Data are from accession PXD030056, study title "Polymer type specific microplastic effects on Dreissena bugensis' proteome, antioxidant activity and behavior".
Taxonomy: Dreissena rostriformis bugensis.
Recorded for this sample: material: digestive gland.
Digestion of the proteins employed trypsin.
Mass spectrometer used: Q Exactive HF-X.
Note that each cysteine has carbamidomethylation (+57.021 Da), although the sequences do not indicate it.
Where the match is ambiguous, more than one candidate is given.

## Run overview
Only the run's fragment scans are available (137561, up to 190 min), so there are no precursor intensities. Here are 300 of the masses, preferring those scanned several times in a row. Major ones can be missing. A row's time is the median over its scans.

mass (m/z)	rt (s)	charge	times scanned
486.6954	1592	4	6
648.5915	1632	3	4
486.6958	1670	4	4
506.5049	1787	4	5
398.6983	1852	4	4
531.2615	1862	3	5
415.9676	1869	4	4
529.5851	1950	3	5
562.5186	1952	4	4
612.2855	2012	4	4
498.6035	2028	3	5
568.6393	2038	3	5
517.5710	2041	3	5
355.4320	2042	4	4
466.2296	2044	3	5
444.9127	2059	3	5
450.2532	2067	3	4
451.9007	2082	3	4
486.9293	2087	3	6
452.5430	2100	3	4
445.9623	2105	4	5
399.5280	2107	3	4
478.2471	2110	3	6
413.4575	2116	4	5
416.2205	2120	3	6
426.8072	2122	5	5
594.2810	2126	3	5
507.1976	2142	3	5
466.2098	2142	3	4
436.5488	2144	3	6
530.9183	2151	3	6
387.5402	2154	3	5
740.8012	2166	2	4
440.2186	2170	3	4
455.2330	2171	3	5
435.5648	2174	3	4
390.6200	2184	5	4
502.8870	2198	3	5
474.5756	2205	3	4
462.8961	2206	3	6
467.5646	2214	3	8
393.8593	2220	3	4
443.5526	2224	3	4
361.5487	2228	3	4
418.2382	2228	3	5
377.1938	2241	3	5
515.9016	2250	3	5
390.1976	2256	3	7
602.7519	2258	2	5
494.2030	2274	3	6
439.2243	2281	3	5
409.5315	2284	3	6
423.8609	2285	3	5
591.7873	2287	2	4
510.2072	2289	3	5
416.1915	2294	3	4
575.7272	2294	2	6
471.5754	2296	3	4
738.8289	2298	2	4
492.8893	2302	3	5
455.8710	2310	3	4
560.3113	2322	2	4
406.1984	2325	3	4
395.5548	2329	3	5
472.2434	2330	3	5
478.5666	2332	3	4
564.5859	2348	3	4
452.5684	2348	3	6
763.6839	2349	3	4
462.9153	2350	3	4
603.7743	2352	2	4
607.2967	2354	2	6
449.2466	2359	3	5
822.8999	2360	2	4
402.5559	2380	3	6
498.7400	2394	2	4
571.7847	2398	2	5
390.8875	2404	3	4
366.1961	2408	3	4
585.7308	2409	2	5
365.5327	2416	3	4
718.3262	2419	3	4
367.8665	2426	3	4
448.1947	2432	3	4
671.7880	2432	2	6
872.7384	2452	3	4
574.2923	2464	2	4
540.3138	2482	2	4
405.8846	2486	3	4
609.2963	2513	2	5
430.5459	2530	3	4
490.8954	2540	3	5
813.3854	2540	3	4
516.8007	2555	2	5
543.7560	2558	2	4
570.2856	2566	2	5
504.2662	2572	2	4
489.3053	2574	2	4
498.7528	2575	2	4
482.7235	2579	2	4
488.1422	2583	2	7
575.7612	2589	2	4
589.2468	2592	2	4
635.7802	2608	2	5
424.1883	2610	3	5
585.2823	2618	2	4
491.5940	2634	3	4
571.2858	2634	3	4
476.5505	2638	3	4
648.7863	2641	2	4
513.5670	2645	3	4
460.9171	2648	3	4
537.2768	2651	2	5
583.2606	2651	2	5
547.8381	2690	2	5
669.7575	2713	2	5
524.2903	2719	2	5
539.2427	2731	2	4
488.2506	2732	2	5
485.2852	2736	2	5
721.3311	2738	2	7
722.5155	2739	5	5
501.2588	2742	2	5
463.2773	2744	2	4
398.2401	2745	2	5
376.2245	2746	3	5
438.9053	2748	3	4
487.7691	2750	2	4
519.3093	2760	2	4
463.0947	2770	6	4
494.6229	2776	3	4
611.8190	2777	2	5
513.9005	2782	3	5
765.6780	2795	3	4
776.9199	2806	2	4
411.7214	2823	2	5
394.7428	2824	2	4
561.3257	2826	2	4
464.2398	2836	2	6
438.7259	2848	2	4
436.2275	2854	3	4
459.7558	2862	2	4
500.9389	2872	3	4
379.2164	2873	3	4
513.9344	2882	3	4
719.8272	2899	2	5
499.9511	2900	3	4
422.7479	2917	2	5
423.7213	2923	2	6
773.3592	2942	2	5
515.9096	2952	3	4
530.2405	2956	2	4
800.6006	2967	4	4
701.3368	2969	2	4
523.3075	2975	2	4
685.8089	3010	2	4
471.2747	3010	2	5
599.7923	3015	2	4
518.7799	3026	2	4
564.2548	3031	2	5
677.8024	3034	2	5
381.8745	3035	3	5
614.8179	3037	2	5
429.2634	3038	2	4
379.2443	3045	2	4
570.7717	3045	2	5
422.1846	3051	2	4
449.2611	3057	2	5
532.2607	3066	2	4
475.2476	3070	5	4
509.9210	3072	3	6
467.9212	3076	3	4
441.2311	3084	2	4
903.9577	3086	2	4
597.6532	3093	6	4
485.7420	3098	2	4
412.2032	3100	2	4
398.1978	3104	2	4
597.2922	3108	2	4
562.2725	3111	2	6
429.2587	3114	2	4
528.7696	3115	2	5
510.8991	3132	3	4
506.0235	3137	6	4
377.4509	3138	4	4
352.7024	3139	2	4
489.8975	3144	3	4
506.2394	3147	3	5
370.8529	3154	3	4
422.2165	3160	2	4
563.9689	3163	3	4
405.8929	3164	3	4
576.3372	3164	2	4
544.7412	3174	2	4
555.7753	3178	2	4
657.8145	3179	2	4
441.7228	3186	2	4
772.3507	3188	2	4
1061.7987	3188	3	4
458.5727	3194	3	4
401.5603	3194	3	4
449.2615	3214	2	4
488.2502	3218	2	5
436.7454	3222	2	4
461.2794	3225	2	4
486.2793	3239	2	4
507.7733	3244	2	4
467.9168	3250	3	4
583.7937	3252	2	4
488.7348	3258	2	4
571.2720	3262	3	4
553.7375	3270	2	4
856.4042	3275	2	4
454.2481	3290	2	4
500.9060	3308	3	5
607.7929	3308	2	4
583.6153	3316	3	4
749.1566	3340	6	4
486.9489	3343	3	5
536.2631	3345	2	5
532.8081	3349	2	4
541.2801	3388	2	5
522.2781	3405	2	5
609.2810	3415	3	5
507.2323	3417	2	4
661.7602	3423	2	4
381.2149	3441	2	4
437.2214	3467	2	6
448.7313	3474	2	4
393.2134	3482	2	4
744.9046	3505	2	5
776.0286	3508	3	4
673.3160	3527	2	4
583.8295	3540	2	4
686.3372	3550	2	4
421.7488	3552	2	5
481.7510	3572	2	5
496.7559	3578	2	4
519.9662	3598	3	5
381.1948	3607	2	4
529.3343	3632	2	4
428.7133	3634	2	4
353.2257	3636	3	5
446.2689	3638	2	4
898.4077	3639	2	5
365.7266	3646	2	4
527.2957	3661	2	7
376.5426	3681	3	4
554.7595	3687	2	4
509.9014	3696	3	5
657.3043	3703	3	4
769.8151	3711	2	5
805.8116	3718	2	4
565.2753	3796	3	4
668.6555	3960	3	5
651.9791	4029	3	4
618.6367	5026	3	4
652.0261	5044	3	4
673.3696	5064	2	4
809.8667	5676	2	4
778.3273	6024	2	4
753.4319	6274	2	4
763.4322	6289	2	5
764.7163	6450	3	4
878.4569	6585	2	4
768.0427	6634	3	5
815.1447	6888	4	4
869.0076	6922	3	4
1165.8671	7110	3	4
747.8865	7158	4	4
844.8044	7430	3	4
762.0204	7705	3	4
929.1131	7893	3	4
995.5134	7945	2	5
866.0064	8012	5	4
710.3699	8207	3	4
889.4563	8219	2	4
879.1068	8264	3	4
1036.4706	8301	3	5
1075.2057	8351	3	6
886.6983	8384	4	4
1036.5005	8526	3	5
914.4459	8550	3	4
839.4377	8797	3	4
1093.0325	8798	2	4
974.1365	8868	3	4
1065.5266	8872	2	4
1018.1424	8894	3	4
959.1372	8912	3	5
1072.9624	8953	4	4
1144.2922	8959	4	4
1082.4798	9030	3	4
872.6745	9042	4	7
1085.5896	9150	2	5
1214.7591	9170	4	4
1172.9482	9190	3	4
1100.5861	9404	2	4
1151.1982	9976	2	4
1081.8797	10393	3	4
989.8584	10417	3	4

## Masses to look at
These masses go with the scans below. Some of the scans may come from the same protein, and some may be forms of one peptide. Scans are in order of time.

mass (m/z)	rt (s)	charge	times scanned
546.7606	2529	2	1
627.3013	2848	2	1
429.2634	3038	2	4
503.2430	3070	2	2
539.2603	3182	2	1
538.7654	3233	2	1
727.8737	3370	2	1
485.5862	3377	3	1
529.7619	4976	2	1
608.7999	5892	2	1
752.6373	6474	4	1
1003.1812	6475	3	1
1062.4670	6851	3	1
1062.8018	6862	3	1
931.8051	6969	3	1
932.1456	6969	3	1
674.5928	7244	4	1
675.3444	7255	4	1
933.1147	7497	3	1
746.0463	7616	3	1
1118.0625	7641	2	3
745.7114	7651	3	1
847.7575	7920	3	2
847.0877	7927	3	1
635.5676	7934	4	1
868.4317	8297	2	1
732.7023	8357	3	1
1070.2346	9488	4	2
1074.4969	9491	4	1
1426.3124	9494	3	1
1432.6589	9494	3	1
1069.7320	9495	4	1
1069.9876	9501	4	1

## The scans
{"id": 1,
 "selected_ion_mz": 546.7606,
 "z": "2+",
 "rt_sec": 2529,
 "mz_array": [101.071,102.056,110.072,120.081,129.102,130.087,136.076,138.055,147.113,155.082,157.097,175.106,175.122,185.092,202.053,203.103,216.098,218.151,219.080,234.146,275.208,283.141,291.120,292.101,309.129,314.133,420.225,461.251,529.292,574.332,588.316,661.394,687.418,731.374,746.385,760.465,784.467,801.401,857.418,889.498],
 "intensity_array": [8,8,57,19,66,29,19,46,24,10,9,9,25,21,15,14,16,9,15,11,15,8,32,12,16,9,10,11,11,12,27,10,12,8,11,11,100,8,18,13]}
Fragment ions: 147.113 [y1] | 234.146 [y2] | 420.225 [y3] | 588.316 [y5] | 746.385 [y7] | 219.080 [b2] | 129.102 [y1-H2O] | 130.087 [y1-NH3] | 857.418 [y8-NH3] | 155.082 [b2-CH4SO] | 283.141 [b3-CH4SO] | 101.071 [immonium Q]
Best hit: AM[Oxidation]QSAPAWSK (near certain)
Protein: NADP-dependent oxidoreductase domain-containing protein (DPMN_009317, A0A9D4MZU3, Dreissena polymorpha)

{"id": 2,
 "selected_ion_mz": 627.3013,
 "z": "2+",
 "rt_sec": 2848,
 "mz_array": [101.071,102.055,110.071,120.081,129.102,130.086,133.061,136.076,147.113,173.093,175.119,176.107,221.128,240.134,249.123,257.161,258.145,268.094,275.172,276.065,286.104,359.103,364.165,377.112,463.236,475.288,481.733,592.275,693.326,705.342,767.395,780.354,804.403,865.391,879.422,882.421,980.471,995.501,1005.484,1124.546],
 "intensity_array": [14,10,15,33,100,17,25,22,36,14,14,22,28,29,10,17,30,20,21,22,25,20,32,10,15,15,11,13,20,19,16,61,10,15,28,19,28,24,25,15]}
Fragment ions: 147.113 [y1] | 705.342 [y6] | 804.403 [y7] | 1005.484 [y9] | 249.123 [b2] | 129.102 [y1-H2O] | 130.086 [y1-NH3] | 221.128 [a2] | 101.071 [immonium Q] | 120.081 [immonium F]
Best hit: FTSNVDTVQDK (likely); or FTSNVDTVDQK (long shot)
The peaks leave doubt about the order of one residue pair.
Protein: Uncharacterized protein (DPMN_087078, A0A9D4QWK0, Dreissena polymorpha), if the peptide is right
Probably mixed in: KEIDYESIQK (2+, m/z 626.82): 258.145 [b2] | 275.172 [y2] | 475.288 [y4] | 767.395 [y6] | 865.391 [b7] | 882.421 [y7] | 995.501 [y8] | 1124.546 [y9]

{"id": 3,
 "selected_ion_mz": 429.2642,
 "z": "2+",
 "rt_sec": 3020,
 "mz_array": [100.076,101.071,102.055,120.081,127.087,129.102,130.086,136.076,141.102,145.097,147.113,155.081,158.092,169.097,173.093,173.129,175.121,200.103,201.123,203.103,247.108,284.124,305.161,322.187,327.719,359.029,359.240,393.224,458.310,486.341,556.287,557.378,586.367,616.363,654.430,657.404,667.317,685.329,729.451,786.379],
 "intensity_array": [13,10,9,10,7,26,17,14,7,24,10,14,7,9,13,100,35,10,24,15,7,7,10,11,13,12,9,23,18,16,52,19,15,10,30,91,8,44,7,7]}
Fragment ions: 175.121 [y1] | 359.240 [y3] | 458.310 [y4] | 586.367 [y5] | 657.404 [y6] | 201.123 [b2] | 158.092 [y1-NH3] | 173.129 [a2] | 101.071 [immonium Q]
Best hit: TVAQVALR (near certain)
Protein: NADP-dependent oxidoreductase domain-containing protein (DPMN_009317, A0A9D4MZU3, Dreissena polymorpha)

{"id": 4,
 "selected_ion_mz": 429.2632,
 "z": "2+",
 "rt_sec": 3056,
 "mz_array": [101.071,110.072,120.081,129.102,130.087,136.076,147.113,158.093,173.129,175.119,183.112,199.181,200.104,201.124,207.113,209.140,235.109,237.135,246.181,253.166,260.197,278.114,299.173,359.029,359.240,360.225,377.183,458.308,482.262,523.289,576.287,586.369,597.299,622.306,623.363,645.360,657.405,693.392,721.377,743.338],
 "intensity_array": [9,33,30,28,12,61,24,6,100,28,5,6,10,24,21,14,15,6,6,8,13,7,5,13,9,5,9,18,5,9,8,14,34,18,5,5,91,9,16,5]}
The same precursor as scan 3. Shared peaks include that scan's b2, y1, y3, y4, y5 and y6.
Fragment ions: 175.119 [y1] | 359.240 [y3] | 458.308 [y4] | 586.369 [y5] | 657.405 [y6] | 201.124 [b2] | 158.093 [y1-NH3] | 183.112 [b2-H2O] | 482.262 [b5-NH3] | 173.129 [a2] | 200.104 [AQ internal] | 299.173 [VAQ internal] | 101.071 [immonium Q]
Best hit: TVAQVALR (near certain)
Protein: NADP-dependent oxidoreductase domain-containing protein (DPMN_009317, A0A9D4MZU3, Dreissena polymorpha)

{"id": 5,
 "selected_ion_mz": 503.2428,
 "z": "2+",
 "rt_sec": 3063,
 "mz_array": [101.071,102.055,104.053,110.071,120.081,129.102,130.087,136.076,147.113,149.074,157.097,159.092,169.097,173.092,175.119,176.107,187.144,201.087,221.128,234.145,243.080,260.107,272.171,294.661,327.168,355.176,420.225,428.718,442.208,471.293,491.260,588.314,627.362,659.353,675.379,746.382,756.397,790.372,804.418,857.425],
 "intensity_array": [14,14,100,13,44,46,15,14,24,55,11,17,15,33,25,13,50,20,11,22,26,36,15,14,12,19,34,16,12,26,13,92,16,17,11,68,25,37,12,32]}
Compared with scan 1, the neutral mass is about 87.04 Da lighter. Shared peaks include that scan's y1, y2, y3, y5 and y7.
Fragment ions: 147.113 [y1] | 234.145 [y2] | 420.225 [y3] | 491.260 [y4] | 588.314 [y5] | 294.661 [y5++] | 659.353 [y6] | 746.382 [y7] | 260.107 [b2] | 129.102 [y1-H2O] | 130.087 [y1-NH3] | 428.718 [y8-H2O++] | 243.080 [b2-NH3] | 169.097 [AP internal] | 327.168 [SAPA internal] | 355.176 [PAW internal] | 442.208 [PAWS internal] | 101.071 [immonium Q] | 104.053 [immonium M] | 159.092 [immonium W]
Best hit: MQSAPAWSK (near certain)
Protein: NADP-dependent oxidoreductase domain-containing protein (DPMN_009317, A0A9D4MZU3, Dreissena polymorpha)

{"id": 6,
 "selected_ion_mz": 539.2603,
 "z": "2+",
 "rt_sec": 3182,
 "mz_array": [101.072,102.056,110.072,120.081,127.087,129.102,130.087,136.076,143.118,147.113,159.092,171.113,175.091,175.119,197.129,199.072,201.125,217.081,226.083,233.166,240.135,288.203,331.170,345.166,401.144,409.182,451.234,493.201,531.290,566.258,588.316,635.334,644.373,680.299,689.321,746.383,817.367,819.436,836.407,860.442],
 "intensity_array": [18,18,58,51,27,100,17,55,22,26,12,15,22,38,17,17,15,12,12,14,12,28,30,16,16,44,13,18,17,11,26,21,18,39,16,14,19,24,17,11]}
Fragment ions: 175.119 [y1] | 451.234 [y3] | 566.258 [y4] | 680.299 [y5] | 817.367 [y6] | 409.182 [y6++] | 233.166 [a2] | 102.056 [immonium E] | 110.072 [immonium H] | 120.081 [immonium F]
Best hit: LFHNDFER (very likely)
Protein: Uncharacterized protein (DPMN_109177, A0A9D4QLQ9, Dreissena polymorpha)

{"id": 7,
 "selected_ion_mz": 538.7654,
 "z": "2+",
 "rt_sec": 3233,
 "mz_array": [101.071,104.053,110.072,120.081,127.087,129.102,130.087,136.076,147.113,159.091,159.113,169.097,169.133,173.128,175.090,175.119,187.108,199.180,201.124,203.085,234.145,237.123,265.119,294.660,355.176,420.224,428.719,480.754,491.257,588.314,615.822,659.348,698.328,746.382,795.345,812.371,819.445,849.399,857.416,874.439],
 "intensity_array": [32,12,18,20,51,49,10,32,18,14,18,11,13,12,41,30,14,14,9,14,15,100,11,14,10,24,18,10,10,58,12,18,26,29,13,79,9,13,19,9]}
Compared with scan 1, this peptide measures about 15.99 Da lighter. The peaks in common include scan 1's y1, y2, y3, y5 and y7. Moved by the same mass: scan 1's b2 to 203.085.
Fragment ions: 147.113 [y1] | 234.145 [y2] | 420.224 [y3] | 491.257 [y4] | 588.314 [y5] | 294.660 [y5++] | 659.348 [y6] | 746.382 [y7] | 874.439 [y8] | 203.085 [b2] | 129.102 [y1-H2O] | 130.087 [y1-NH3] | 857.416 [y8-NH3] | 428.719 [y8-H2O++] | 175.090 [a2] | 355.176 [PAW internal] | 101.071 [immonium Q] | 104.053 [immonium M] | 159.091 [immonium W]
Best hit: AMQSAPAWSK (near certain)
Protein: NADP-dependent oxidoreductase domain-containing protein (DPMN_009317, A0A9D4MZU3, Dreissena polymorpha)

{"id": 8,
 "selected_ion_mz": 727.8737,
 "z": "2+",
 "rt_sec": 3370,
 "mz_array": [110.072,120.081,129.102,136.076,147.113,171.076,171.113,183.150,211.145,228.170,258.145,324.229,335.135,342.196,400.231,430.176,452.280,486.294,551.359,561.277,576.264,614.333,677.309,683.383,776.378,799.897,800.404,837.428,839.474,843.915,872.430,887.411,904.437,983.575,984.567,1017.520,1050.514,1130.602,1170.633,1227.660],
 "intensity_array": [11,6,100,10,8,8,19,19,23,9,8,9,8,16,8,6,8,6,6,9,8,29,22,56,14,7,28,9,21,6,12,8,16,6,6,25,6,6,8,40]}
Fragment ions: 147.113 [y1] | 561.277 [y5] | 837.428 [y7] | 129.102 [y1-H2O] | 110.072 [immonium H] | 120.081 [immonium F] | 136.076 [immonium Y]
Best hit: KFENVYIGYGHK (very likely)
Protein: Uncharacterized protein (DPMN_087078, A0A9D4QWK0, Dreissena polymorpha)

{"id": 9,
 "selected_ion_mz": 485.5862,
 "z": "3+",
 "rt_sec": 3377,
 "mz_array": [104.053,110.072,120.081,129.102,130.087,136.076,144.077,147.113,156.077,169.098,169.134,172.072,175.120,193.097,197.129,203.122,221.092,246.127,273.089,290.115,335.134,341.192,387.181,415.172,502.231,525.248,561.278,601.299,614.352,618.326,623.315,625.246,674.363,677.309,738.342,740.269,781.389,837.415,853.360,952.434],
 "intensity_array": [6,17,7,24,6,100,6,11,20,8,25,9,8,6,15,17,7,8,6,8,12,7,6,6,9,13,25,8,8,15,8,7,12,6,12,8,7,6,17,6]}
Fragment ions: 147.113 [y1] | 341.192 [y3] | 561.278 [y5] | 674.363 [y6] | 618.326 [b5] | 781.389 [b6] | 129.102 [y1-H2O] | 130.087 [y1-NH3] | 502.231 [b4-NH3] | 601.299 [b5-NH3] | 193.097 [GY-CO internal] | 221.092 [GY internal] | 415.172 [GYGH internal] | 110.072 [immonium H] | 120.081 [immonium F] | 136.076 [immonium Y]
Best hit: KFENVYIGYGHK (very likely)
Protein: Uncharacterized protein (DPMN_087078, A0A9D4QWK0, Dreissena polymorpha)

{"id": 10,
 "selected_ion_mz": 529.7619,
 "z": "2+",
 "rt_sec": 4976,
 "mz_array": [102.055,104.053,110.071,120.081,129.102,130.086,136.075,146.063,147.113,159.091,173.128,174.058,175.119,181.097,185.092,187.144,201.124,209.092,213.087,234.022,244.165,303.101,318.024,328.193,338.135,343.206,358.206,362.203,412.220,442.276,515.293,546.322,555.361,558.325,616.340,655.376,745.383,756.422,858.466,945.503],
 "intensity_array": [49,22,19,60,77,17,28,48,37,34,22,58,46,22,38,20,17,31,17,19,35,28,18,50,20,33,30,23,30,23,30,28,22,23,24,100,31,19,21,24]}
Fragment ions: 147.113 [y1] | 244.165 [y2] | 358.206 [y3] | 558.325 [y5] | 655.376 [y6] | 328.193 [y6++] | 756.422 [y7] | 174.058 [b1] | 303.101 [b2] | 129.102 [y1-H2O] | 130.086 [y1-NH3] | 146.063 [a1] | 412.220 [PSIN internal] | 102.055 [immonium E] | 104.053 [immonium M]
Best hit: [Acetyl]-METPSINPK (near certain)
Protein: Uncharacterized protein (DPMN_087078, A0A9D4QWK0, Dreissena polymorpha)

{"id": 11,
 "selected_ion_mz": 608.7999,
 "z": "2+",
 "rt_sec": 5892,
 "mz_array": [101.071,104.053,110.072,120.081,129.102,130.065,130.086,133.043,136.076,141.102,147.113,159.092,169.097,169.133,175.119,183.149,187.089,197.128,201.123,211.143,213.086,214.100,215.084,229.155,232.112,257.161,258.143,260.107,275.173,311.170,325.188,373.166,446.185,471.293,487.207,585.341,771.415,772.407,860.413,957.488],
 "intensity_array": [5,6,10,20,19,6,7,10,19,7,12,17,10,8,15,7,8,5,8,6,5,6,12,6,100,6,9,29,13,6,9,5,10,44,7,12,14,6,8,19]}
Fragment ions: 147.113 [y1] | 275.173 [y2] | 471.293 [y4] | 585.341 [y5] | 771.415 [y6] | 957.488 [y7] | 260.107 [b2] | 446.185 [b3] | 129.102 [y1-H2O] | 130.086 [y1-NH3] | 257.161 [y2-H2O] | 258.143 [y2-NH3] | 133.043 [a1] | 232.112 [a2] | 169.133 [PV-CO internal] | 197.128 [PV internal] | 311.170 [NPV internal] | 325.188 [PVQ internal] | 373.166 [WW internal] | 487.207 [WWN internal] | 101.071 [immonium Q] | 159.092 [immonium W]
Best hit: CVWWNPVQK (near certain)
Protein: Uncharacterized protein (DPMN_087078, A0A9D4QWK0, Dreissena polymorpha)

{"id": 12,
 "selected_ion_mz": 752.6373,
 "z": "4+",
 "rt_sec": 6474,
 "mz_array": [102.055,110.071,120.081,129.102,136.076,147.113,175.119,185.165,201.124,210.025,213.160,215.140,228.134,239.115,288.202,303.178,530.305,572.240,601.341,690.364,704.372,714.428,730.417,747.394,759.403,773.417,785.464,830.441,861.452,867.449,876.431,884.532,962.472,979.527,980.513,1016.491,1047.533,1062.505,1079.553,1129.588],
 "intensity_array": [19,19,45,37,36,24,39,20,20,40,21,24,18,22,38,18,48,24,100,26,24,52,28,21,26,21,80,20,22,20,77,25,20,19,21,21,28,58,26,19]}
Fragment ions: 175.119 [y1] | 303.178 [y2] | 530.305 [y4] | 601.341 [y5] | 714.428 [y6] | 785.464 [y7] | 884.532 [y8] | 1062.505 [b19++] | 201.124 [TV internal] | 228.134 [VQ internal] | 102.055 [immonium E] | 120.081 [immonium F]
Best hit: SKFTSNVDTVQDKIDQSTEVALAQVQR (very likely)
Protein: Uncharacterized protein (DPMN_087078, A0A9D4QWK0, Dreissena polymorpha)

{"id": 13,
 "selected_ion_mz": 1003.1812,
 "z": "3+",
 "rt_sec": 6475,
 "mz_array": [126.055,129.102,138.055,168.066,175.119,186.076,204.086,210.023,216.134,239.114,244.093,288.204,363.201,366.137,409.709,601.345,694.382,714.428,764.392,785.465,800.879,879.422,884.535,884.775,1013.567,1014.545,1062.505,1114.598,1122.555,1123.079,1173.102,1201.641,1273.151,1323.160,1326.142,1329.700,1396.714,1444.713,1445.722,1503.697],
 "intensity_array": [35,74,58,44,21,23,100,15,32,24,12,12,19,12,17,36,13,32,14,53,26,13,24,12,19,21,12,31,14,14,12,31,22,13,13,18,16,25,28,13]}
Same neutral mass as scan 12, in a different charge state and at about the same time. Shared peaks include scan 12's b19++, y1, y5, y6, y7 and y8.
Fragment ions: 175.119 [y1] | 601.345 [y5] | 714.428 [y6] | 785.465 [y7] | 884.535 [y8] | 1013.567 [y9] | 1201.641 [y11] | 1329.700 [y12] | 1444.713 [y13] | 1014.545 [y18++] | 1122.555 [y20++] | 1323.160 [y24++] | 1396.714 [y25++] | 216.134 [b2] | 363.201 [b3] | 764.392 [b7] | 879.422 [b8] | 1062.505 [b19++] | 244.093 [QD internal] | 1445.722 [y13 iso1]
Best hit: SKFTSNVDTVQDKIDQSTEVALAQVQR (near certain)
Protein: Uncharacterized protein (DPMN_087078, A0A9D4QWK0, Dreissena polymorpha)

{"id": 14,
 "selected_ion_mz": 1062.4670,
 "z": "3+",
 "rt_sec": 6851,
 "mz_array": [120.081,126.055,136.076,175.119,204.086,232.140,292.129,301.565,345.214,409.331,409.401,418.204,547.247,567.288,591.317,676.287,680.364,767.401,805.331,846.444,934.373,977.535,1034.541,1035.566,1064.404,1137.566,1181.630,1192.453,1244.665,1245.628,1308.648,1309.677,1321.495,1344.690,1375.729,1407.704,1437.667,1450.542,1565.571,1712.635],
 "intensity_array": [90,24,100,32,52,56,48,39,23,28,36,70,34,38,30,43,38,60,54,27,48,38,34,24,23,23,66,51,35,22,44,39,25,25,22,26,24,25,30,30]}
Fragment ions: 175.119 [y1] | 232.140 [y2] | 418.204 [y4] | 547.247 [y5] | 676.287 [y6] | 805.331 [y7] | 934.373 [y8] | 1192.453 [y10] | 1321.495 [y11] | 1450.542 [y12] | 1565.571 [y13] | 1712.635 [y14] | 567.288 [b6] | 680.364 [b7] | 767.401 [b8] | 977.535 [b10] | 1181.630 [b12] | 591.317 [b12++] | 1344.690 [b13] | 846.444 [b9-H2O] | 292.129 [YQ internal] | 120.081 [immonium F] | 136.076 [immonium Y]
Best hit: ISAGTHISPLGFYQFDEEEEEEEEGEGR at M+1 (near certain)
Protein: Uncharacterized protein (DPMN_087078, A0A9D4QWK0, Dreissena polymorpha)

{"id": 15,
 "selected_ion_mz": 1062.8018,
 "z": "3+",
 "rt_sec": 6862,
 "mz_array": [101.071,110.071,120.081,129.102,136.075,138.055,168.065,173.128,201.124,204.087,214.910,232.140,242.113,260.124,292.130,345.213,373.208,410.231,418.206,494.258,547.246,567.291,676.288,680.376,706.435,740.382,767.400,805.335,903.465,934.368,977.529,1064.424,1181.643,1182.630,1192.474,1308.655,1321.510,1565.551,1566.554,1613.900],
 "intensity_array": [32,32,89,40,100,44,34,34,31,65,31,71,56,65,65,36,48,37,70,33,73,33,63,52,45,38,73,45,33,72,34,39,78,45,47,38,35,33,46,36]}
Fragment ions: 232.140 [y2] | 418.206 [y4] | 547.246 [y5] | 676.288 [y6] | 805.335 [y7] | 934.368 [y8] | 1192.474 [y10] | 1321.510 [y11] | 1565.551 [y13] | 201.124 [b2] | 567.291 [b6] | 680.376 [b7] | 767.400 [b8] | 977.529 [b10] | 1181.643 [b12] | 173.128 [a2] | 292.130 [YQ internal] | 101.071 [immonium Q] | 110.071 [immonium H] | 120.081 [immonium F] | 136.075 [immonium Y] | 1566.554 [y13 iso1]
Best hit: ISAGTHISPLGFYQFDEEEEEEEEGEGR at M+2 (near certain)
Protein: Uncharacterized protein (DPMN_087078, A0A9D4QWK0, Dreissena polymorpha)

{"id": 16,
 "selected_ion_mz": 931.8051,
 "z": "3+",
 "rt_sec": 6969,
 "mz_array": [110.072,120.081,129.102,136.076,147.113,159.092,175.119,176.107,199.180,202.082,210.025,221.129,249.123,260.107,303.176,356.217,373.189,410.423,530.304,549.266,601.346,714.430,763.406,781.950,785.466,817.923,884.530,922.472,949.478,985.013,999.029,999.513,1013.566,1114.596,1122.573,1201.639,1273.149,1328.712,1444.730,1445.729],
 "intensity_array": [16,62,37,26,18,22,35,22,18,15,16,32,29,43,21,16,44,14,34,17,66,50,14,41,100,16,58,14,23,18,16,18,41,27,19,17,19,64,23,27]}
Fragment ions: 175.119 [y1] | 303.176 [y2] | 530.304 [y4] | 601.346 [y5] | 714.430 [y6] | 785.466 [y7] | 884.530 [y8] | 1013.566 [y9] | 1201.639 [y11] | 1444.730 [y13] | 1122.573 [y20++] | 249.123 [b2] | 549.266 [b5] | 221.129 [a2] | 202.082 [SN internal] | 120.081 [immonium F] | 1445.729 [y13 iso1]
Best hit: FTSNVDTVQDKIDQSTEVALAQVQR at M+1 (very likely); or FTSN[Deamidated]VDTVQDKIDQSTEVALAQVQR (long shot)
The extra dalton could be deamidation or an isotope peak.
Protein: Uncharacterized protein (DPMN_087078, A0A9D4QWK0, Dreissena polymorpha)

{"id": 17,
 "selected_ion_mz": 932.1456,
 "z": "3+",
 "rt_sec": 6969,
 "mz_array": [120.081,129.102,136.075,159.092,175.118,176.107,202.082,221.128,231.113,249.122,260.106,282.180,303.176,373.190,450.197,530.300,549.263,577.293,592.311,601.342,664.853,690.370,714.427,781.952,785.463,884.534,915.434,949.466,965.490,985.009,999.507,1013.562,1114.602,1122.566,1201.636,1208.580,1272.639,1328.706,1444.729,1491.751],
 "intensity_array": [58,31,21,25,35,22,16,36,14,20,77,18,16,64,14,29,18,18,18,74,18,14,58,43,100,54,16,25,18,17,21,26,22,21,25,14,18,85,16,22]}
Fragment ions: 175.118 [y1] | 303.176 [y2] | 530.300 [y4] | 601.342 [y5] | 714.427 [y6] | 785.463 [y7] | 884.534 [y8] | 1013.562 [y9] | 1114.602 [y10] | 1201.636 [y11] | 1444.729 [y13] | 1122.566 [y20++] | 1272.639 [y23++] | 249.122 [b2] | 450.197 [b4] | 549.263 [b5] | 592.311 [y11-H2O++] | 231.113 [b2-H2O] | 221.128 [a2] | 202.082 [SN internal] | 120.081 [immonium F]
Best hit: FTSNVDTVQDKIDQSTEVALAQVQR at M+2 (near certain)
Protein: Uncharacterized protein (DPMN_087078, A0A9D4QWK0, Dreissena polymorpha)

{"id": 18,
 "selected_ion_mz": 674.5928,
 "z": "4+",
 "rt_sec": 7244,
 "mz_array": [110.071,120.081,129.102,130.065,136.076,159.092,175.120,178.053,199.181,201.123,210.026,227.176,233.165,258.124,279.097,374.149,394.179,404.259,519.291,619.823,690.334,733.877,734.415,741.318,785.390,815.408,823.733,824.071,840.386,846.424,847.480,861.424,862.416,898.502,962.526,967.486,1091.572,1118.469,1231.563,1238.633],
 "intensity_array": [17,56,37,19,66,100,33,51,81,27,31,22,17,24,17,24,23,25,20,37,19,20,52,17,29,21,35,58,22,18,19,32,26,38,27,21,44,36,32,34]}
Fragment ions: 175.120 [y1] | 404.259 [y3] | 519.291 [y4] | 734.415 [y6] | 962.526 [y8] | 1091.572 [y9] | 1238.633 [y10] | 619.823 [y10++] | 733.877 [y12++] | 815.408 [y13++] | 690.334 [y17+++] | 785.390 [y19+++] | 823.733 [y20+++] | 861.424 [y21+++] | 227.176 [b2] | 967.486 [b8] | 199.181 [a2] | 201.123 [IS internal] | 279.097 [YD internal] | 120.081 [immonium F] | 136.076 [immonium Y] | 824.071 [y20+++ iso1]
Best hit: ILDERPENVYDIFEDISKDTKR (near certain)
Protein: Uncharacterized protein (DPMN_087078, A0A9D4QWK0, Dreissena polymorpha)

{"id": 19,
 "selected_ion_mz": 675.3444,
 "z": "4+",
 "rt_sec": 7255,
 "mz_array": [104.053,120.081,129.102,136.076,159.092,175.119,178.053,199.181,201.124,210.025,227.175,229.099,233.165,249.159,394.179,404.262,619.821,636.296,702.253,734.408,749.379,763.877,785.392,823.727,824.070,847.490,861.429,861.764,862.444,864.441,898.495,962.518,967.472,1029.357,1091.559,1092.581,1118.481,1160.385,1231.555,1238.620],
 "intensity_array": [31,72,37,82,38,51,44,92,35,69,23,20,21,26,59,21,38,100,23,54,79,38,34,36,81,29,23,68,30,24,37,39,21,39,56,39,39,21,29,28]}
Fragment ions: 175.119 [y1] | 404.262 [y3] | 734.408 [y6] | 847.490 [y7] | 962.518 [y8] | 1091.559 [y9] | 1238.620 [y10] | 619.821 [y10++] | 785.392 [y19+++] | 823.727 [y20+++] | 861.429 [y21+++] | 227.175 [b2] | 967.472 [b8] | 199.181 [a2] | 201.124 [IS internal] | 120.081 [immonium F] | 136.076 [immonium Y] | 861.764 [y21+++ iso1]
Best hit: ILDERPENVYDIFEDISKDTKR at M+3 (very likely)
Protein: Uncharacterized protein (DPMN_087078, A0A9D4QWK0, Dreissena polymorpha)

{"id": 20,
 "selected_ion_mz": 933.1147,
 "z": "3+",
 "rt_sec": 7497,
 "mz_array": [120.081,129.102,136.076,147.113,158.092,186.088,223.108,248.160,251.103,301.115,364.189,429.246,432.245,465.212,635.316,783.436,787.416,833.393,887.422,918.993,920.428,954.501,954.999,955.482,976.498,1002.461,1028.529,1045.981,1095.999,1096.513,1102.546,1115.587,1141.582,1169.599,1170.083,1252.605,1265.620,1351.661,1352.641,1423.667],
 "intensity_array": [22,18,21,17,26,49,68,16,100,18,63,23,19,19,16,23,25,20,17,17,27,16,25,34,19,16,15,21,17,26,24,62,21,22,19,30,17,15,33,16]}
Fragment ions: 147.113 [y1] | 248.160 [y2] | 251.103 [b2] | 364.189 [b3] | 129.102 [y1-H2O] | 223.108 [a2] | 136.076 [immonium Y]
Best hit: SYLLQTSTESGYNLYDHLSTCLTK at M+3 (long shot); or SYLLQTSTESGYN[Deamidated]LYDHLSTCLTK at M+2 (long shot)
The extra dalton could be deamidation or an isotope peak.
Protein: Uncharacterized protein (DPMN_087078, A0A9D4QWK0, Dreissena polymorpha), if the peptide is right

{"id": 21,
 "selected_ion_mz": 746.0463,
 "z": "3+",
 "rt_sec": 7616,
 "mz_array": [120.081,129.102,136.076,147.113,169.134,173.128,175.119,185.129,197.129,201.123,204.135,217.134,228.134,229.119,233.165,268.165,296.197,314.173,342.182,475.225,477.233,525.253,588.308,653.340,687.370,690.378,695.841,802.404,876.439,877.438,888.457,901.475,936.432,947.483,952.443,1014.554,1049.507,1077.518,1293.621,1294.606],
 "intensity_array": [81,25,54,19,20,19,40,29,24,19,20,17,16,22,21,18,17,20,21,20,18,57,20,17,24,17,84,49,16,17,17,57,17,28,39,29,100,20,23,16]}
Fragment ions: 175.119 [y1] | 952.443 [y8] | 1049.507 [y9] | 525.253 [y9++] | 1293.621 [y11] | 695.841 [y12++] | 229.119 [b2] | 201.123 [a2] | 169.134 [PV-CO internal] | 197.129 [PV internal] | 268.165 [APV internal] | 296.197 [PVV internal] | 342.182 [PPF internal] | 120.081 [immonium F] | 136.076 [immonium Y]
Best hit: LDAPVVSYPPFPGNESNYLR at M+1 (very likely)
Protein: Uncharacterized protein (DPMN_087078, A0A9D4QWK0, Dreissena polymorpha)

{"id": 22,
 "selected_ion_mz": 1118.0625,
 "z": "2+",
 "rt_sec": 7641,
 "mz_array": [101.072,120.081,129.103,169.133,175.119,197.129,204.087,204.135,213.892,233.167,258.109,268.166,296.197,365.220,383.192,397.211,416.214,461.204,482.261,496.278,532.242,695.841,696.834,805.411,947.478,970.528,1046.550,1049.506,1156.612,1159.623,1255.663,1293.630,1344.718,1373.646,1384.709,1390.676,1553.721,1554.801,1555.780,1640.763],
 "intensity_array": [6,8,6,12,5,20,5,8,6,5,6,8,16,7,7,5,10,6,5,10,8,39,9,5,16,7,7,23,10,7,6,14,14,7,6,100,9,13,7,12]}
Fragment ions: 175.119 [y1] | 1049.506 [y9] | 1293.630 [y11] | 1390.676 [y12] | 695.841 [y12++] | 1553.721 [y13] | 1640.763 [y14] | 397.211 [b4] | 496.278 [b5] | 1373.646 [y12-NH3] | 169.133 [PV-CO internal] | 197.129 [PV internal] | 268.166 [APV internal] | 296.197 [PVV internal] | 383.192 [DAPV internal] | 120.081 [immonium F]
Best hit: LDAPVVSYPPFPGNESNYLR (very likely)
Protein: Uncharacterized protein (DPMN_087078, A0A9D4QWK0, Dreissena polymorpha)

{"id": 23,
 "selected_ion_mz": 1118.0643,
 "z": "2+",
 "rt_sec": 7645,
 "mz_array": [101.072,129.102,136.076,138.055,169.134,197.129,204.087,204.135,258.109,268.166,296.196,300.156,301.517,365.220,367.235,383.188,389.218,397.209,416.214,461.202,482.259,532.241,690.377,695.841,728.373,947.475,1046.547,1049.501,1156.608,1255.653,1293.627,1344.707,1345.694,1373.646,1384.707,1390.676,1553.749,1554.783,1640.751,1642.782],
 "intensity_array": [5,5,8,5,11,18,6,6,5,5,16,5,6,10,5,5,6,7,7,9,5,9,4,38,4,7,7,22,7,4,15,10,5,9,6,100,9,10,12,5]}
Same precursor as scan 22 and at about the same time. The peaks in common include scan 22's b4, y9, y11, y12, y12++ and y13.
Fragment ions: 1049.501 [y9] | 1293.627 [y11] | 1390.676 [y12] | 695.841 [y12++] | 1553.749 [y13] | 300.156 [b3] | 397.209 [b4] | 1373.646 [y12-NH3] | 169.134 [PV-CO internal] | 197.129 [PV internal] | 268.166 [APV internal] | 296.196 [PVV internal] | 367.235 [APVV internal] | 136.076 [immonium Y]
Best hit: LDAPVVSYPPFPGNESNYLR (very likely)
Protein: Uncharacterized protein (DPMN_087078, A0A9D4QWK0, Dreissena polymorpha)

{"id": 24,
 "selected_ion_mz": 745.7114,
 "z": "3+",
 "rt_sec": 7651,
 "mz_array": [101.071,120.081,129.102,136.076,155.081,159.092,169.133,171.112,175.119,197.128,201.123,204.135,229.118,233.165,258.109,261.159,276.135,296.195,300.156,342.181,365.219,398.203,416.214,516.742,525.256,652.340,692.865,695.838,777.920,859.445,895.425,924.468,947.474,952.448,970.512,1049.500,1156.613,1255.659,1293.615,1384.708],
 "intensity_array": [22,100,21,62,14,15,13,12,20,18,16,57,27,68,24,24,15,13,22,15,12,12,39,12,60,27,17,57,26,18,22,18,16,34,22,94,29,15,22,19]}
Same neutral mass as scan 23, in a different charge state and at about the same time. Recurring here: that scan's b3, y9, y11 and y12++.
Fragment ions: 175.119 [y1] | 652.340 [y5] | 895.425 [y7] | 952.448 [y8] | 1049.500 [y9] | 525.256 [y9++] | 1293.615 [y11] | 695.838 [y12++] | 229.118 [b2] | 300.156 [b3] | 516.742 [y9-NH3++] | 201.123 [a2] | 155.081 [PG internal] | 169.133 [PV-CO internal] | 197.128 [PV internal] | 296.195 [PVV internal] | 342.181 [PPF internal] | 120.081 [immonium F] | 136.076 [immonium Y]
Best hit: LDAPVVSYPPFPGNESNYLR (very likely)
Protein: Uncharacterized protein (DPMN_087078, A0A9D4QWK0, Dreissena polymorpha)

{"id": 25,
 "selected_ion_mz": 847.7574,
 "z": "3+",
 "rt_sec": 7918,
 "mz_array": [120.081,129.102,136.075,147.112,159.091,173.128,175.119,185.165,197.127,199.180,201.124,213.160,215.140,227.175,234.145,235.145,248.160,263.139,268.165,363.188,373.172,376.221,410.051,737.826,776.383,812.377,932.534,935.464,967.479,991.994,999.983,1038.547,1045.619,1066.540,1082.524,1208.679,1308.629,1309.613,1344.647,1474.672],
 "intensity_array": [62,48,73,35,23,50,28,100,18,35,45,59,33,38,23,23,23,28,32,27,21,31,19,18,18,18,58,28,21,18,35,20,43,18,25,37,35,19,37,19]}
Fragment ions: 147.112 [y1] | 248.160 [y2] | 363.188 [y3] | 935.464 [y8] | 1082.524 [y9] | 227.175 [b2] | 967.479 [b8] | 1066.540 [b9] | 1344.647 [b11] | 129.102 [y1-H2O] | 199.180 [a2] | 1038.547 [a9] | 120.081 [immonium F] | 136.075 [immonium Y]
Best hit: ILDERPENVYDIFEDISKDTK at M+2 (very likely)
Protein: Uncharacterized protein (DPMN_087078, A0A9D4QWK0, Dreissena polymorpha)

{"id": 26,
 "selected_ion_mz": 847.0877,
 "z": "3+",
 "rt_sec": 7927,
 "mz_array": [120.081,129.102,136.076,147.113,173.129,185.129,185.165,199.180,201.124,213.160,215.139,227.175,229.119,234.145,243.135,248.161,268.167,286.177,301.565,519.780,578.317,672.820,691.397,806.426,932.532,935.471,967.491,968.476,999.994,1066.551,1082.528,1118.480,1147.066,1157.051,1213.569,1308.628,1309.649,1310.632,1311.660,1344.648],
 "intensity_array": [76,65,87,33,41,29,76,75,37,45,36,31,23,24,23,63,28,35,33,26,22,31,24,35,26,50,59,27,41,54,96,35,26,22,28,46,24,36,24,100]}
Relative to scan 18, this peptide measures about 156.10 Da lighter. The peaks in common include that scan's b2 and b8. Moved by the same mass: scan 18's y3 to 248.161 (y2 here), y6 to 578.317 (y5 here), y8 to 806.426 (y7 here), y9 to 935.471 (y8 here), y10 to 1082.528 (y9 here).
Fragment ions: 147.113 [y1] | 248.161 [y2] | 578.317 [y5] | 691.397 [y6] | 806.426 [y7] | 935.471 [y8] | 1082.528 [y9] | 1310.632 [y11] | 1157.051 [y19++] | 1213.569 [y20++] | 227.175 [b2] | 967.491 [b8] | 1066.551 [b9] | 1344.648 [b11] | 672.820 [b11++] | 129.102 [y1-H2O] | 199.180 [a2] | 173.129 [IS-CO internal] | 201.124 [IS internal] | 229.119 [LD internal] | 120.081 [immonium F] | 136.076 [immonium Y]
Best hit: ILDERPENVYDIFEDISKDTK (near certain)
Protein: Uncharacterized protein (DPMN_087078, A0A9D4QWK0, Dreissena polymorpha)

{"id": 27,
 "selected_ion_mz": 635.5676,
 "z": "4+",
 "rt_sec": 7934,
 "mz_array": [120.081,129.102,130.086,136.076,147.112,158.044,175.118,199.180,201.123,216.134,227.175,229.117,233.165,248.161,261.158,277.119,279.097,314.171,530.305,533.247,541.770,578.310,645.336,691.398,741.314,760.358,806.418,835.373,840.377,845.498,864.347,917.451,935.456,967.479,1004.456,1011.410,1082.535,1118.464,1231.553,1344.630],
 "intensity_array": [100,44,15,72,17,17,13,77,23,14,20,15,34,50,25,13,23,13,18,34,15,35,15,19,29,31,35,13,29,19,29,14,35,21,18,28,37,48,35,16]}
Same neutral mass as scan 26, in a different charge state and at about the same time. Shared peaks include that scan's b11, y1, y2, y5, y6, y7, y8 and y9.
Fragment ions: 147.112 [y1] | 248.161 [y2] | 578.310 [y5] | 691.398 [y6] | 806.418 [y7] | 935.456 [y8] | 1082.535 [y9] | 541.770 [y9++] | 227.175 [b2] | 314.171 [b5++] | 967.479 [b8] | 1344.630 [b11] | 129.102 [y1-H2O] | 130.086 [y1-NH3] | 917.451 [y8-H2O] | 199.180 [a2] | 201.123 [IS internal] | 216.134 [SK internal] | 229.117 [LD internal] | 233.165 [IF-CO internal] | 261.158 [IF internal] | 277.119 [FE internal] | 279.097 [YD internal] | 120.081 [immonium F] | 136.076 [immonium Y]
Best hit: ILDERPENVYDIFEDISKDTK (near certain)
Protein: Uncharacterized protein (DPMN_087078, A0A9D4QWK0, Dreissena polymorpha)

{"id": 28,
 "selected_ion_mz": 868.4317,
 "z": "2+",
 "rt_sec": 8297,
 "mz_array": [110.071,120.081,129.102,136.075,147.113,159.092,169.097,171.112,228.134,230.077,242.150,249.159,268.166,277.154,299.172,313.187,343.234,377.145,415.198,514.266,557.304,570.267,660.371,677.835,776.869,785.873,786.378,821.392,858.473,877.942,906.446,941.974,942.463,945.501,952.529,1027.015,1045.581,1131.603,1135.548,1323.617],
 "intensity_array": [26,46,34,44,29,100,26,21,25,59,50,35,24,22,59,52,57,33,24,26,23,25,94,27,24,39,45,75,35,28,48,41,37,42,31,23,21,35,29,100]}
Fragment ions: 147.113 [y1] | 343.234 [y3] | 1131.603 [y10] | 230.077 [b2] | 377.145 [b3] | 129.102 [y1-H2O] | 557.304 [y10-H2O++] | 120.081 [immonium F]
Best hit: DNFVENLDFEGIPVK (likely)
Protein: Uncharacterized protein (DPMN_087078, A0A9D4QWK0, Dreissena polymorpha), if the peptide is right

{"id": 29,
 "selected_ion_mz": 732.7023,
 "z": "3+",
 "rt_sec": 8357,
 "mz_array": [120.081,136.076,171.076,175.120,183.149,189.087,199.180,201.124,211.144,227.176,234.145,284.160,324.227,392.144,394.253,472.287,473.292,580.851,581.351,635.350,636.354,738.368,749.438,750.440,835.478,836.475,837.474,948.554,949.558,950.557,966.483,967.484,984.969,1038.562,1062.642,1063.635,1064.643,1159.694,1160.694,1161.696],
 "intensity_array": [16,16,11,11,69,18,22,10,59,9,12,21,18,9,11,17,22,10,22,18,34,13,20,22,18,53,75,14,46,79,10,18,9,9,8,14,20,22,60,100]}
Fragment ions: 234.145 [y2] | 738.368 [y6] | 966.483 [y8] | 984.969 [y16++] | 227.176 [b2] | 967.484 [b8] | 199.180 [a2] | 120.081 [immonium F] | 136.076 [immonium Y]
Best hit: ILDERPENVYDIFEDISK at M+1 (likely)
Protein: Uncharacterized protein (DPMN_087078, A0A9D4QWK0, Dreissena polymorpha), if the peptide is right

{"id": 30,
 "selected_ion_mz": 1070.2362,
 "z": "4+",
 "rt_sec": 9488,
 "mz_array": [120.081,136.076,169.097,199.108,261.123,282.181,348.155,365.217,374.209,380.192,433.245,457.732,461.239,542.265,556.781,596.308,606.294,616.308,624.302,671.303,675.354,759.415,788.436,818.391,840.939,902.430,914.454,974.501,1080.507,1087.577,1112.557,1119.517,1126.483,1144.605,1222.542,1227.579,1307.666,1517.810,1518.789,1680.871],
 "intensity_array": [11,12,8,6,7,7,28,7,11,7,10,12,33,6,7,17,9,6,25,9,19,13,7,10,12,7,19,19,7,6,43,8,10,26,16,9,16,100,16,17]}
Fragment ions: 914.454 [y8] | 457.732 [y8++] | 1112.557 [y10] | 556.781 [y10++] | 1227.579 [y11] | 1119.517 [y21++] | 1222.542 [b11] | 282.181 [PAI internal] | 348.155 [YSP internal] | 365.217 [PPAV internal] | 542.265 [PAIME internal] | 671.303 [PAIMEE internal] | 120.081 [immonium F] | 136.076 [immonium Y]
Best hit: YSQDNYSPPAVPAIMEEFPSGPEITEAEDPTPEEEAALR at M+1 (toss-up); or YSQDN[Deamidated]YSPPAVPAIMEEFPSGPEITEAEDPTPEEEAALR (long shot)
The extra dalton could be deamidation or an isotope peak.
Protein: Uncharacterized protein (DPMN_087078, A0A9D4QWK0, Dreissena polymorpha), if the peptide is right

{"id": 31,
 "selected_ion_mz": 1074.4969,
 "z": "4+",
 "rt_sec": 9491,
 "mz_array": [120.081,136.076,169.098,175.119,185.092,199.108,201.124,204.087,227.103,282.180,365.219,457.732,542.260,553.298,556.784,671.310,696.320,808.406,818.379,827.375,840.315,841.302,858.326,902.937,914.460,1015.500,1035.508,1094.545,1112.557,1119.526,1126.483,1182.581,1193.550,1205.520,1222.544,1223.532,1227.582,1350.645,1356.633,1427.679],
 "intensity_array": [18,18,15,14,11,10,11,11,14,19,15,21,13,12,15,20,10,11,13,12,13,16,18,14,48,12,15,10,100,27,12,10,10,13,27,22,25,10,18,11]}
Fragment ions: 175.119 [y1] | 914.460 [y8] | 457.732 [y8++] | 1015.500 [y9] | 1112.557 [y10] | 556.784 [y10++] | 1227.582 [y11] | 1356.633 [y12] | 1427.679 [y13] | 1119.526 [y21++] | 858.326 [b7] | 1222.544 [b11] | 1094.545 [y10-H2O] | 840.315 [b7-H2O] | 841.302 [b7-NH3] | 1205.520 [b11-NH3] | 169.098 [PA internal] | 185.092 [SP internal] | 199.108 [PT internal] | 227.103 [PE internal] | 282.180 [PAI internal] | 365.219 [PPAV internal] | 120.081 [immonium F] | 136.076 [immonium Y]
Best hit: YSQDNYSPPAVPAIM[Oxidation]EEFPSGPEITEAEDPTPEEEAALR at M+2 (likely); or YSQDNYSPPAVP[Oxidation]AIMEEFPSGPEITEAEDPTPEEEAALR at M+2 (long shot)
These differ only in where the modification sits.
Protein: Uncharacterized protein (DPMN_087078, A0A9D4QWK0, Dreissena polymorpha)

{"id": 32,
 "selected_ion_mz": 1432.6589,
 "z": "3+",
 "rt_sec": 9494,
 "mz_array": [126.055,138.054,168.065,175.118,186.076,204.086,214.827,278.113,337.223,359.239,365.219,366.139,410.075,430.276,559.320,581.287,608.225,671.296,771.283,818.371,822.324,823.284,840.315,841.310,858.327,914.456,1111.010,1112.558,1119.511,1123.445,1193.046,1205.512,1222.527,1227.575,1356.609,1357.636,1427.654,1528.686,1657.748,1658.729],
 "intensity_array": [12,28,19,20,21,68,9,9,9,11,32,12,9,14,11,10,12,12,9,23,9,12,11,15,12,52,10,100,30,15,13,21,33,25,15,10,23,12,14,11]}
Fragment ions: 175.118 [y1] | 359.239 [y3] | 430.276 [y4] | 559.320 [y5] | 914.456 [y8] | 1112.558 [y10] | 1227.575 [y11] | 1356.609 [y12] | 1427.654 [y13] | 1657.748 [y15] | 1119.511 [y21++] | 1193.046 [y22++] | 608.225 [b5] | 771.283 [b6] | 858.327 [b7] | 1123.445 [b10] | 1222.527 [b11] | 1111.010 [y21-NH3++] | 840.315 [b7-H2O] | 841.310 [b7-NH3] | 1205.512 [b11-NH3] | 278.113 [NY internal] | 365.219 [PPAV internal] | 581.287 [PSGPEI internal]
Best hit: YSQDNYSPPAVPAIM[Oxidation]EEFPSGPEITEAEDPTPEEEAALR at M+3 (likely); or YSQDNYSPPAVP[Oxidation]AIMEEFPSGPEITEAEDPTPEEEAALR at M+3 (long shot)
These differ only in where the modification sits.
Protein: Uncharacterized protein (DPMN_087078, A0A9D4QWK0, Dreissena polymorpha)

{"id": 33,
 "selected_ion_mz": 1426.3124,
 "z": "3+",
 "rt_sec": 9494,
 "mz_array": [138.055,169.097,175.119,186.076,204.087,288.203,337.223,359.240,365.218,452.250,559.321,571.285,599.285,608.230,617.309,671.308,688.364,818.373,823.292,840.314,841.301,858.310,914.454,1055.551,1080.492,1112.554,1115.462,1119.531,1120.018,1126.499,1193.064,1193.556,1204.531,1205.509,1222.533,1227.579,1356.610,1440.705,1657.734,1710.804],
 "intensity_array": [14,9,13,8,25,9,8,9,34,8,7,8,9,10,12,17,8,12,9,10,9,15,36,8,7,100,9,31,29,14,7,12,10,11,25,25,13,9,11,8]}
Fragment ions: 175.119 [y1] | 288.203 [y2] | 359.240 [y3] | 559.321 [y5] | 688.364 [y6] | 914.454 [y8] | 1112.554 [y10] | 1227.579 [y11] | 1356.610 [y12] | 1657.734 [y15] | 1119.531 [y21++] | 1193.064 [y22++] | 608.230 [b5] | 858.310 [b7] | 1222.533 [b11] | 840.314 [b7-H2O] | 841.301 [b7-NH3] | 1204.531 [b11-H2O] | 1205.509 [b11-NH3] | 169.097 [PA internal] | 365.218 [PPAV internal] | 671.308 [PAIMEE internal] | 1193.556 [y22++ iso1]
Best hit: YSQDNYSPPAVPAIMEEFPSGPEITEAEDPTPEEEAALR (very likely)
Protein: Uncharacterized protein (DPMN_087078, A0A9D4QWK0, Dreissena polymorpha)

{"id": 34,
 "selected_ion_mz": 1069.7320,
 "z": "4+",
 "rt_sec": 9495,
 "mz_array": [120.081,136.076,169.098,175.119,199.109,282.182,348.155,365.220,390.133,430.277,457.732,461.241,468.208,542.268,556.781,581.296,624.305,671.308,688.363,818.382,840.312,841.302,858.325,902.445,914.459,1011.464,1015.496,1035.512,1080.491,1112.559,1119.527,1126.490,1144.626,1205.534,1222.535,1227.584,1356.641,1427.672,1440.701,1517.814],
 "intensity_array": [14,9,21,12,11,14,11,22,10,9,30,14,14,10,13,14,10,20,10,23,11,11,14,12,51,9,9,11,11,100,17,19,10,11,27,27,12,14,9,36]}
Fragment ions: -
Best hit: unidentified

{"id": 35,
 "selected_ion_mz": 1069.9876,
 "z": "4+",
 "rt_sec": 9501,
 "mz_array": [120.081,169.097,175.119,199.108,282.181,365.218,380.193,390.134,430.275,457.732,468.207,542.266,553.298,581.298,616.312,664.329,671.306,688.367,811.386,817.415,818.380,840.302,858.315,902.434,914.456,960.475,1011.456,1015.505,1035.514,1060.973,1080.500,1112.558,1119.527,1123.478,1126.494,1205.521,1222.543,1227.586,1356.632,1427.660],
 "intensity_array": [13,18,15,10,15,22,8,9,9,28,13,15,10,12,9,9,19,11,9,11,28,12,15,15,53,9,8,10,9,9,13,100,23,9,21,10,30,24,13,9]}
The same neutral mass as scan 33, in a different charge state and at about the same time. Recurring here: scan 33's b11, y1, y6, y8, y10, y11, y12 and y21++.
Fragment ions: 175.119 [y1] | 430.275 [y4] | 688.367 [y6] | 817.415 [y7] | 914.456 [y8] | 457.732 [y8++] | 1015.505 [y9] | 1112.558 [y10] | 1227.586 [y11] | 1356.632 [y12] | 1427.660 [y13] | 1119.527 [y21++] | 858.315 [b7] | 1123.478 [b10] | 1222.543 [b11] | 840.302 [b7-H2O] | 1205.521 [b11-NH3] | 169.097 [PA internal] | 199.108 [PT internal] | 282.181 [PAI internal] | 365.218 [PPAV internal] | 390.134 [MEE internal] | 468.207 [PSGPE internal] | 542.266 [PAIME internal] | 581.298 [PSGPEI internal] | 671.306 [PAIMEE internal] | 120.081 [immonium F]
Best hit: YSQDNYSPPAVPAIMEEFPSGPEITEAEDPTPEEEAALR (very likely)
Protein: Uncharacterized protein (DPMN_087078, A0A9D4QWK0, Dreissena polymorpha)

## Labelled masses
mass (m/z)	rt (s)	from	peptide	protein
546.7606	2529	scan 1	AM[Oxidation]QSAPAWSK	NADP-dependent oxidoreductase domain-containing protein (A0A9D4MZU3)
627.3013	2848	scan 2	FTSNVDTVQDK (uncertain)	Uncharacterized protein (A0A9D4QWK0), if the peptide is right
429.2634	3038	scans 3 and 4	TVAQVALR	NADP-dependent oxidoreductase domain-containing protein (A0A9D4MZU3)
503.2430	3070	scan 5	MQSAPAWSK	NADP-dependent oxidoreductase domain-containing protein (A0A9D4MZU3)
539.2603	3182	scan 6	LFHNDFER	Uncharacterized protein (A0A9D4QLQ9)
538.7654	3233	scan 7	AMQSAPAWSK	NADP-dependent oxidoreductase domain-containing protein (A0A9D4MZU3)
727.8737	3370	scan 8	KFENVYIGYGHK	Uncharacterized protein (A0A9D4QWK0)
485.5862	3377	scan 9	KFENVYIGYGHK	Uncharacterized protein (A0A9D4QWK0)
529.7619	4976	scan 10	[Acetyl]-METPSINPK	Uncharacterized protein (A0A9D4QWK0)
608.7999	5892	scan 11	CVWWNPVQK	Uncharacterized protein (A0A9D4QWK0)
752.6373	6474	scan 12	SKFTSNVDTVQDKIDQSTEVALAQVQR	Uncharacterized protein (A0A9D4QWK0)
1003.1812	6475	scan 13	SKFTSNVDTVQDKIDQSTEVALAQVQR	Uncharacterized protein (A0A9D4QWK0)
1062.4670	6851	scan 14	ISAGTHISPLGFYQFDEEEEEEEEGEGR at M+1	Uncharacterized protein (A0A9D4QWK0)
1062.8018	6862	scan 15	ISAGTHISPLGFYQFDEEEEEEEEGEGR at M+2	Uncharacterized protein (A0A9D4QWK0)
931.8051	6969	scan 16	FTSNVDTVQDKIDQSTEVALAQVQR at M+1	Uncharacterized protein (A0A9D4QWK0)
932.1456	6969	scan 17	FTSNVDTVQDKIDQSTEVALAQVQR at M+2	Uncharacterized protein (A0A9D4QWK0)
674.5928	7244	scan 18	ILDERPENVYDIFEDISKDTKR	Uncharacterized protein (A0A9D4QWK0)
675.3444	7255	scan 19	ILDERPENVYDIFEDISKDTKR at M+3	Uncharacterized protein (A0A9D4QWK0)
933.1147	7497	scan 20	SYLLQTSTESGYNLYDHLSTCLTK at M+3 (only a guess)	Uncharacterized protein (A0A9D4QWK0), if the peptide is right
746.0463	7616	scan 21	LDAPVVSYPPFPGNESNYLR at M+1	Uncharacterized protein (A0A9D4QWK0)
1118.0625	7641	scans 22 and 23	LDAPVVSYPPFPGNESNYLR	Uncharacterized protein (A0A9D4QWK0)
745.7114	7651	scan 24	LDAPVVSYPPFPGNESNYLR	Uncharacterized protein (A0A9D4QWK0)
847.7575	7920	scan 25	ILDERPENVYDIFEDISKDTK at M+2	Uncharacterized protein (A0A9D4QWK0)
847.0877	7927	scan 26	ILDERPENVYDIFEDISKDTK	Uncharacterized protein (A0A9D4QWK0)
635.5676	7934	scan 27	ILDERPENVYDIFEDISKDTK	Uncharacterized protein (A0A9D4QWK0)
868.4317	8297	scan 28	DNFVENLDFEGIPVK (uncertain)	Uncharacterized protein (A0A9D4QWK0), if the peptide is right
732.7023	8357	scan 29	ILDERPENVYDIFEDISK at M+1 (uncertain)	Uncharacterized protein (A0A9D4QWK0), if the peptide is right
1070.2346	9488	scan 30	YSQDNYSPPAVPAIMEEFPSGPEITEAEDPTPEEEAALR at M+1 (only a guess)	Uncharacterized protein (A0A9D4QWK0), if the peptide is right
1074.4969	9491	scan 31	YSQDNYSPPAVPAIM[Oxidation]EEFPSGPEITEAEDPTPEEEAALR at M+2 (site uncertain)	Uncharacterized protein (A0A9D4QWK0)
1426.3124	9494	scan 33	YSQDNYSPPAVPAIMEEFPSGPEITEAEDPTPEEEAALR	Uncharacterized protein (A0A9D4QWK0)
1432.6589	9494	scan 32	YSQDNYSPPAVPAIM[Oxidation]EEFPSGPEITEAEDPTPEEEAALR at M+3 (site uncertain)	Uncharacterized protein (A0A9D4QWK0)
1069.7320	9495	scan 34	unknown	-
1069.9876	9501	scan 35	YSQDNYSPPAVPAIMEEFPSGPEITEAEDPTPEEEAALR	Uncharacterized protein (A0A9D4QWK0)

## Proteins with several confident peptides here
- Scans 1, 3, 4, 5 and 7: 3 peptides of NADP-dependent oxidoreductase domain-containing protein (DPMN_009317, A0A9D4MZU3, Dreissena polymorpha). These scans cover residues 248-257 and 281-288 of its 362 residues.
- Scans 8, 9, 10, 11, 12, 13, 14, 15, 16, 17, 18, 19, 21, 22, 23, 24, 25, 26, 27, 31, 32, 33 and 35: 10 peptides of Uncharacterized protein (DPMN_087078, A0A9D4QWK0, Dreissena polymorpha). These scans cover residues 1-9, 42-90, 273-292, 298-325, 361-369 and 446-496 of its 520 residues. Scans 2, 20, 28, 29 and 30 may belong here too.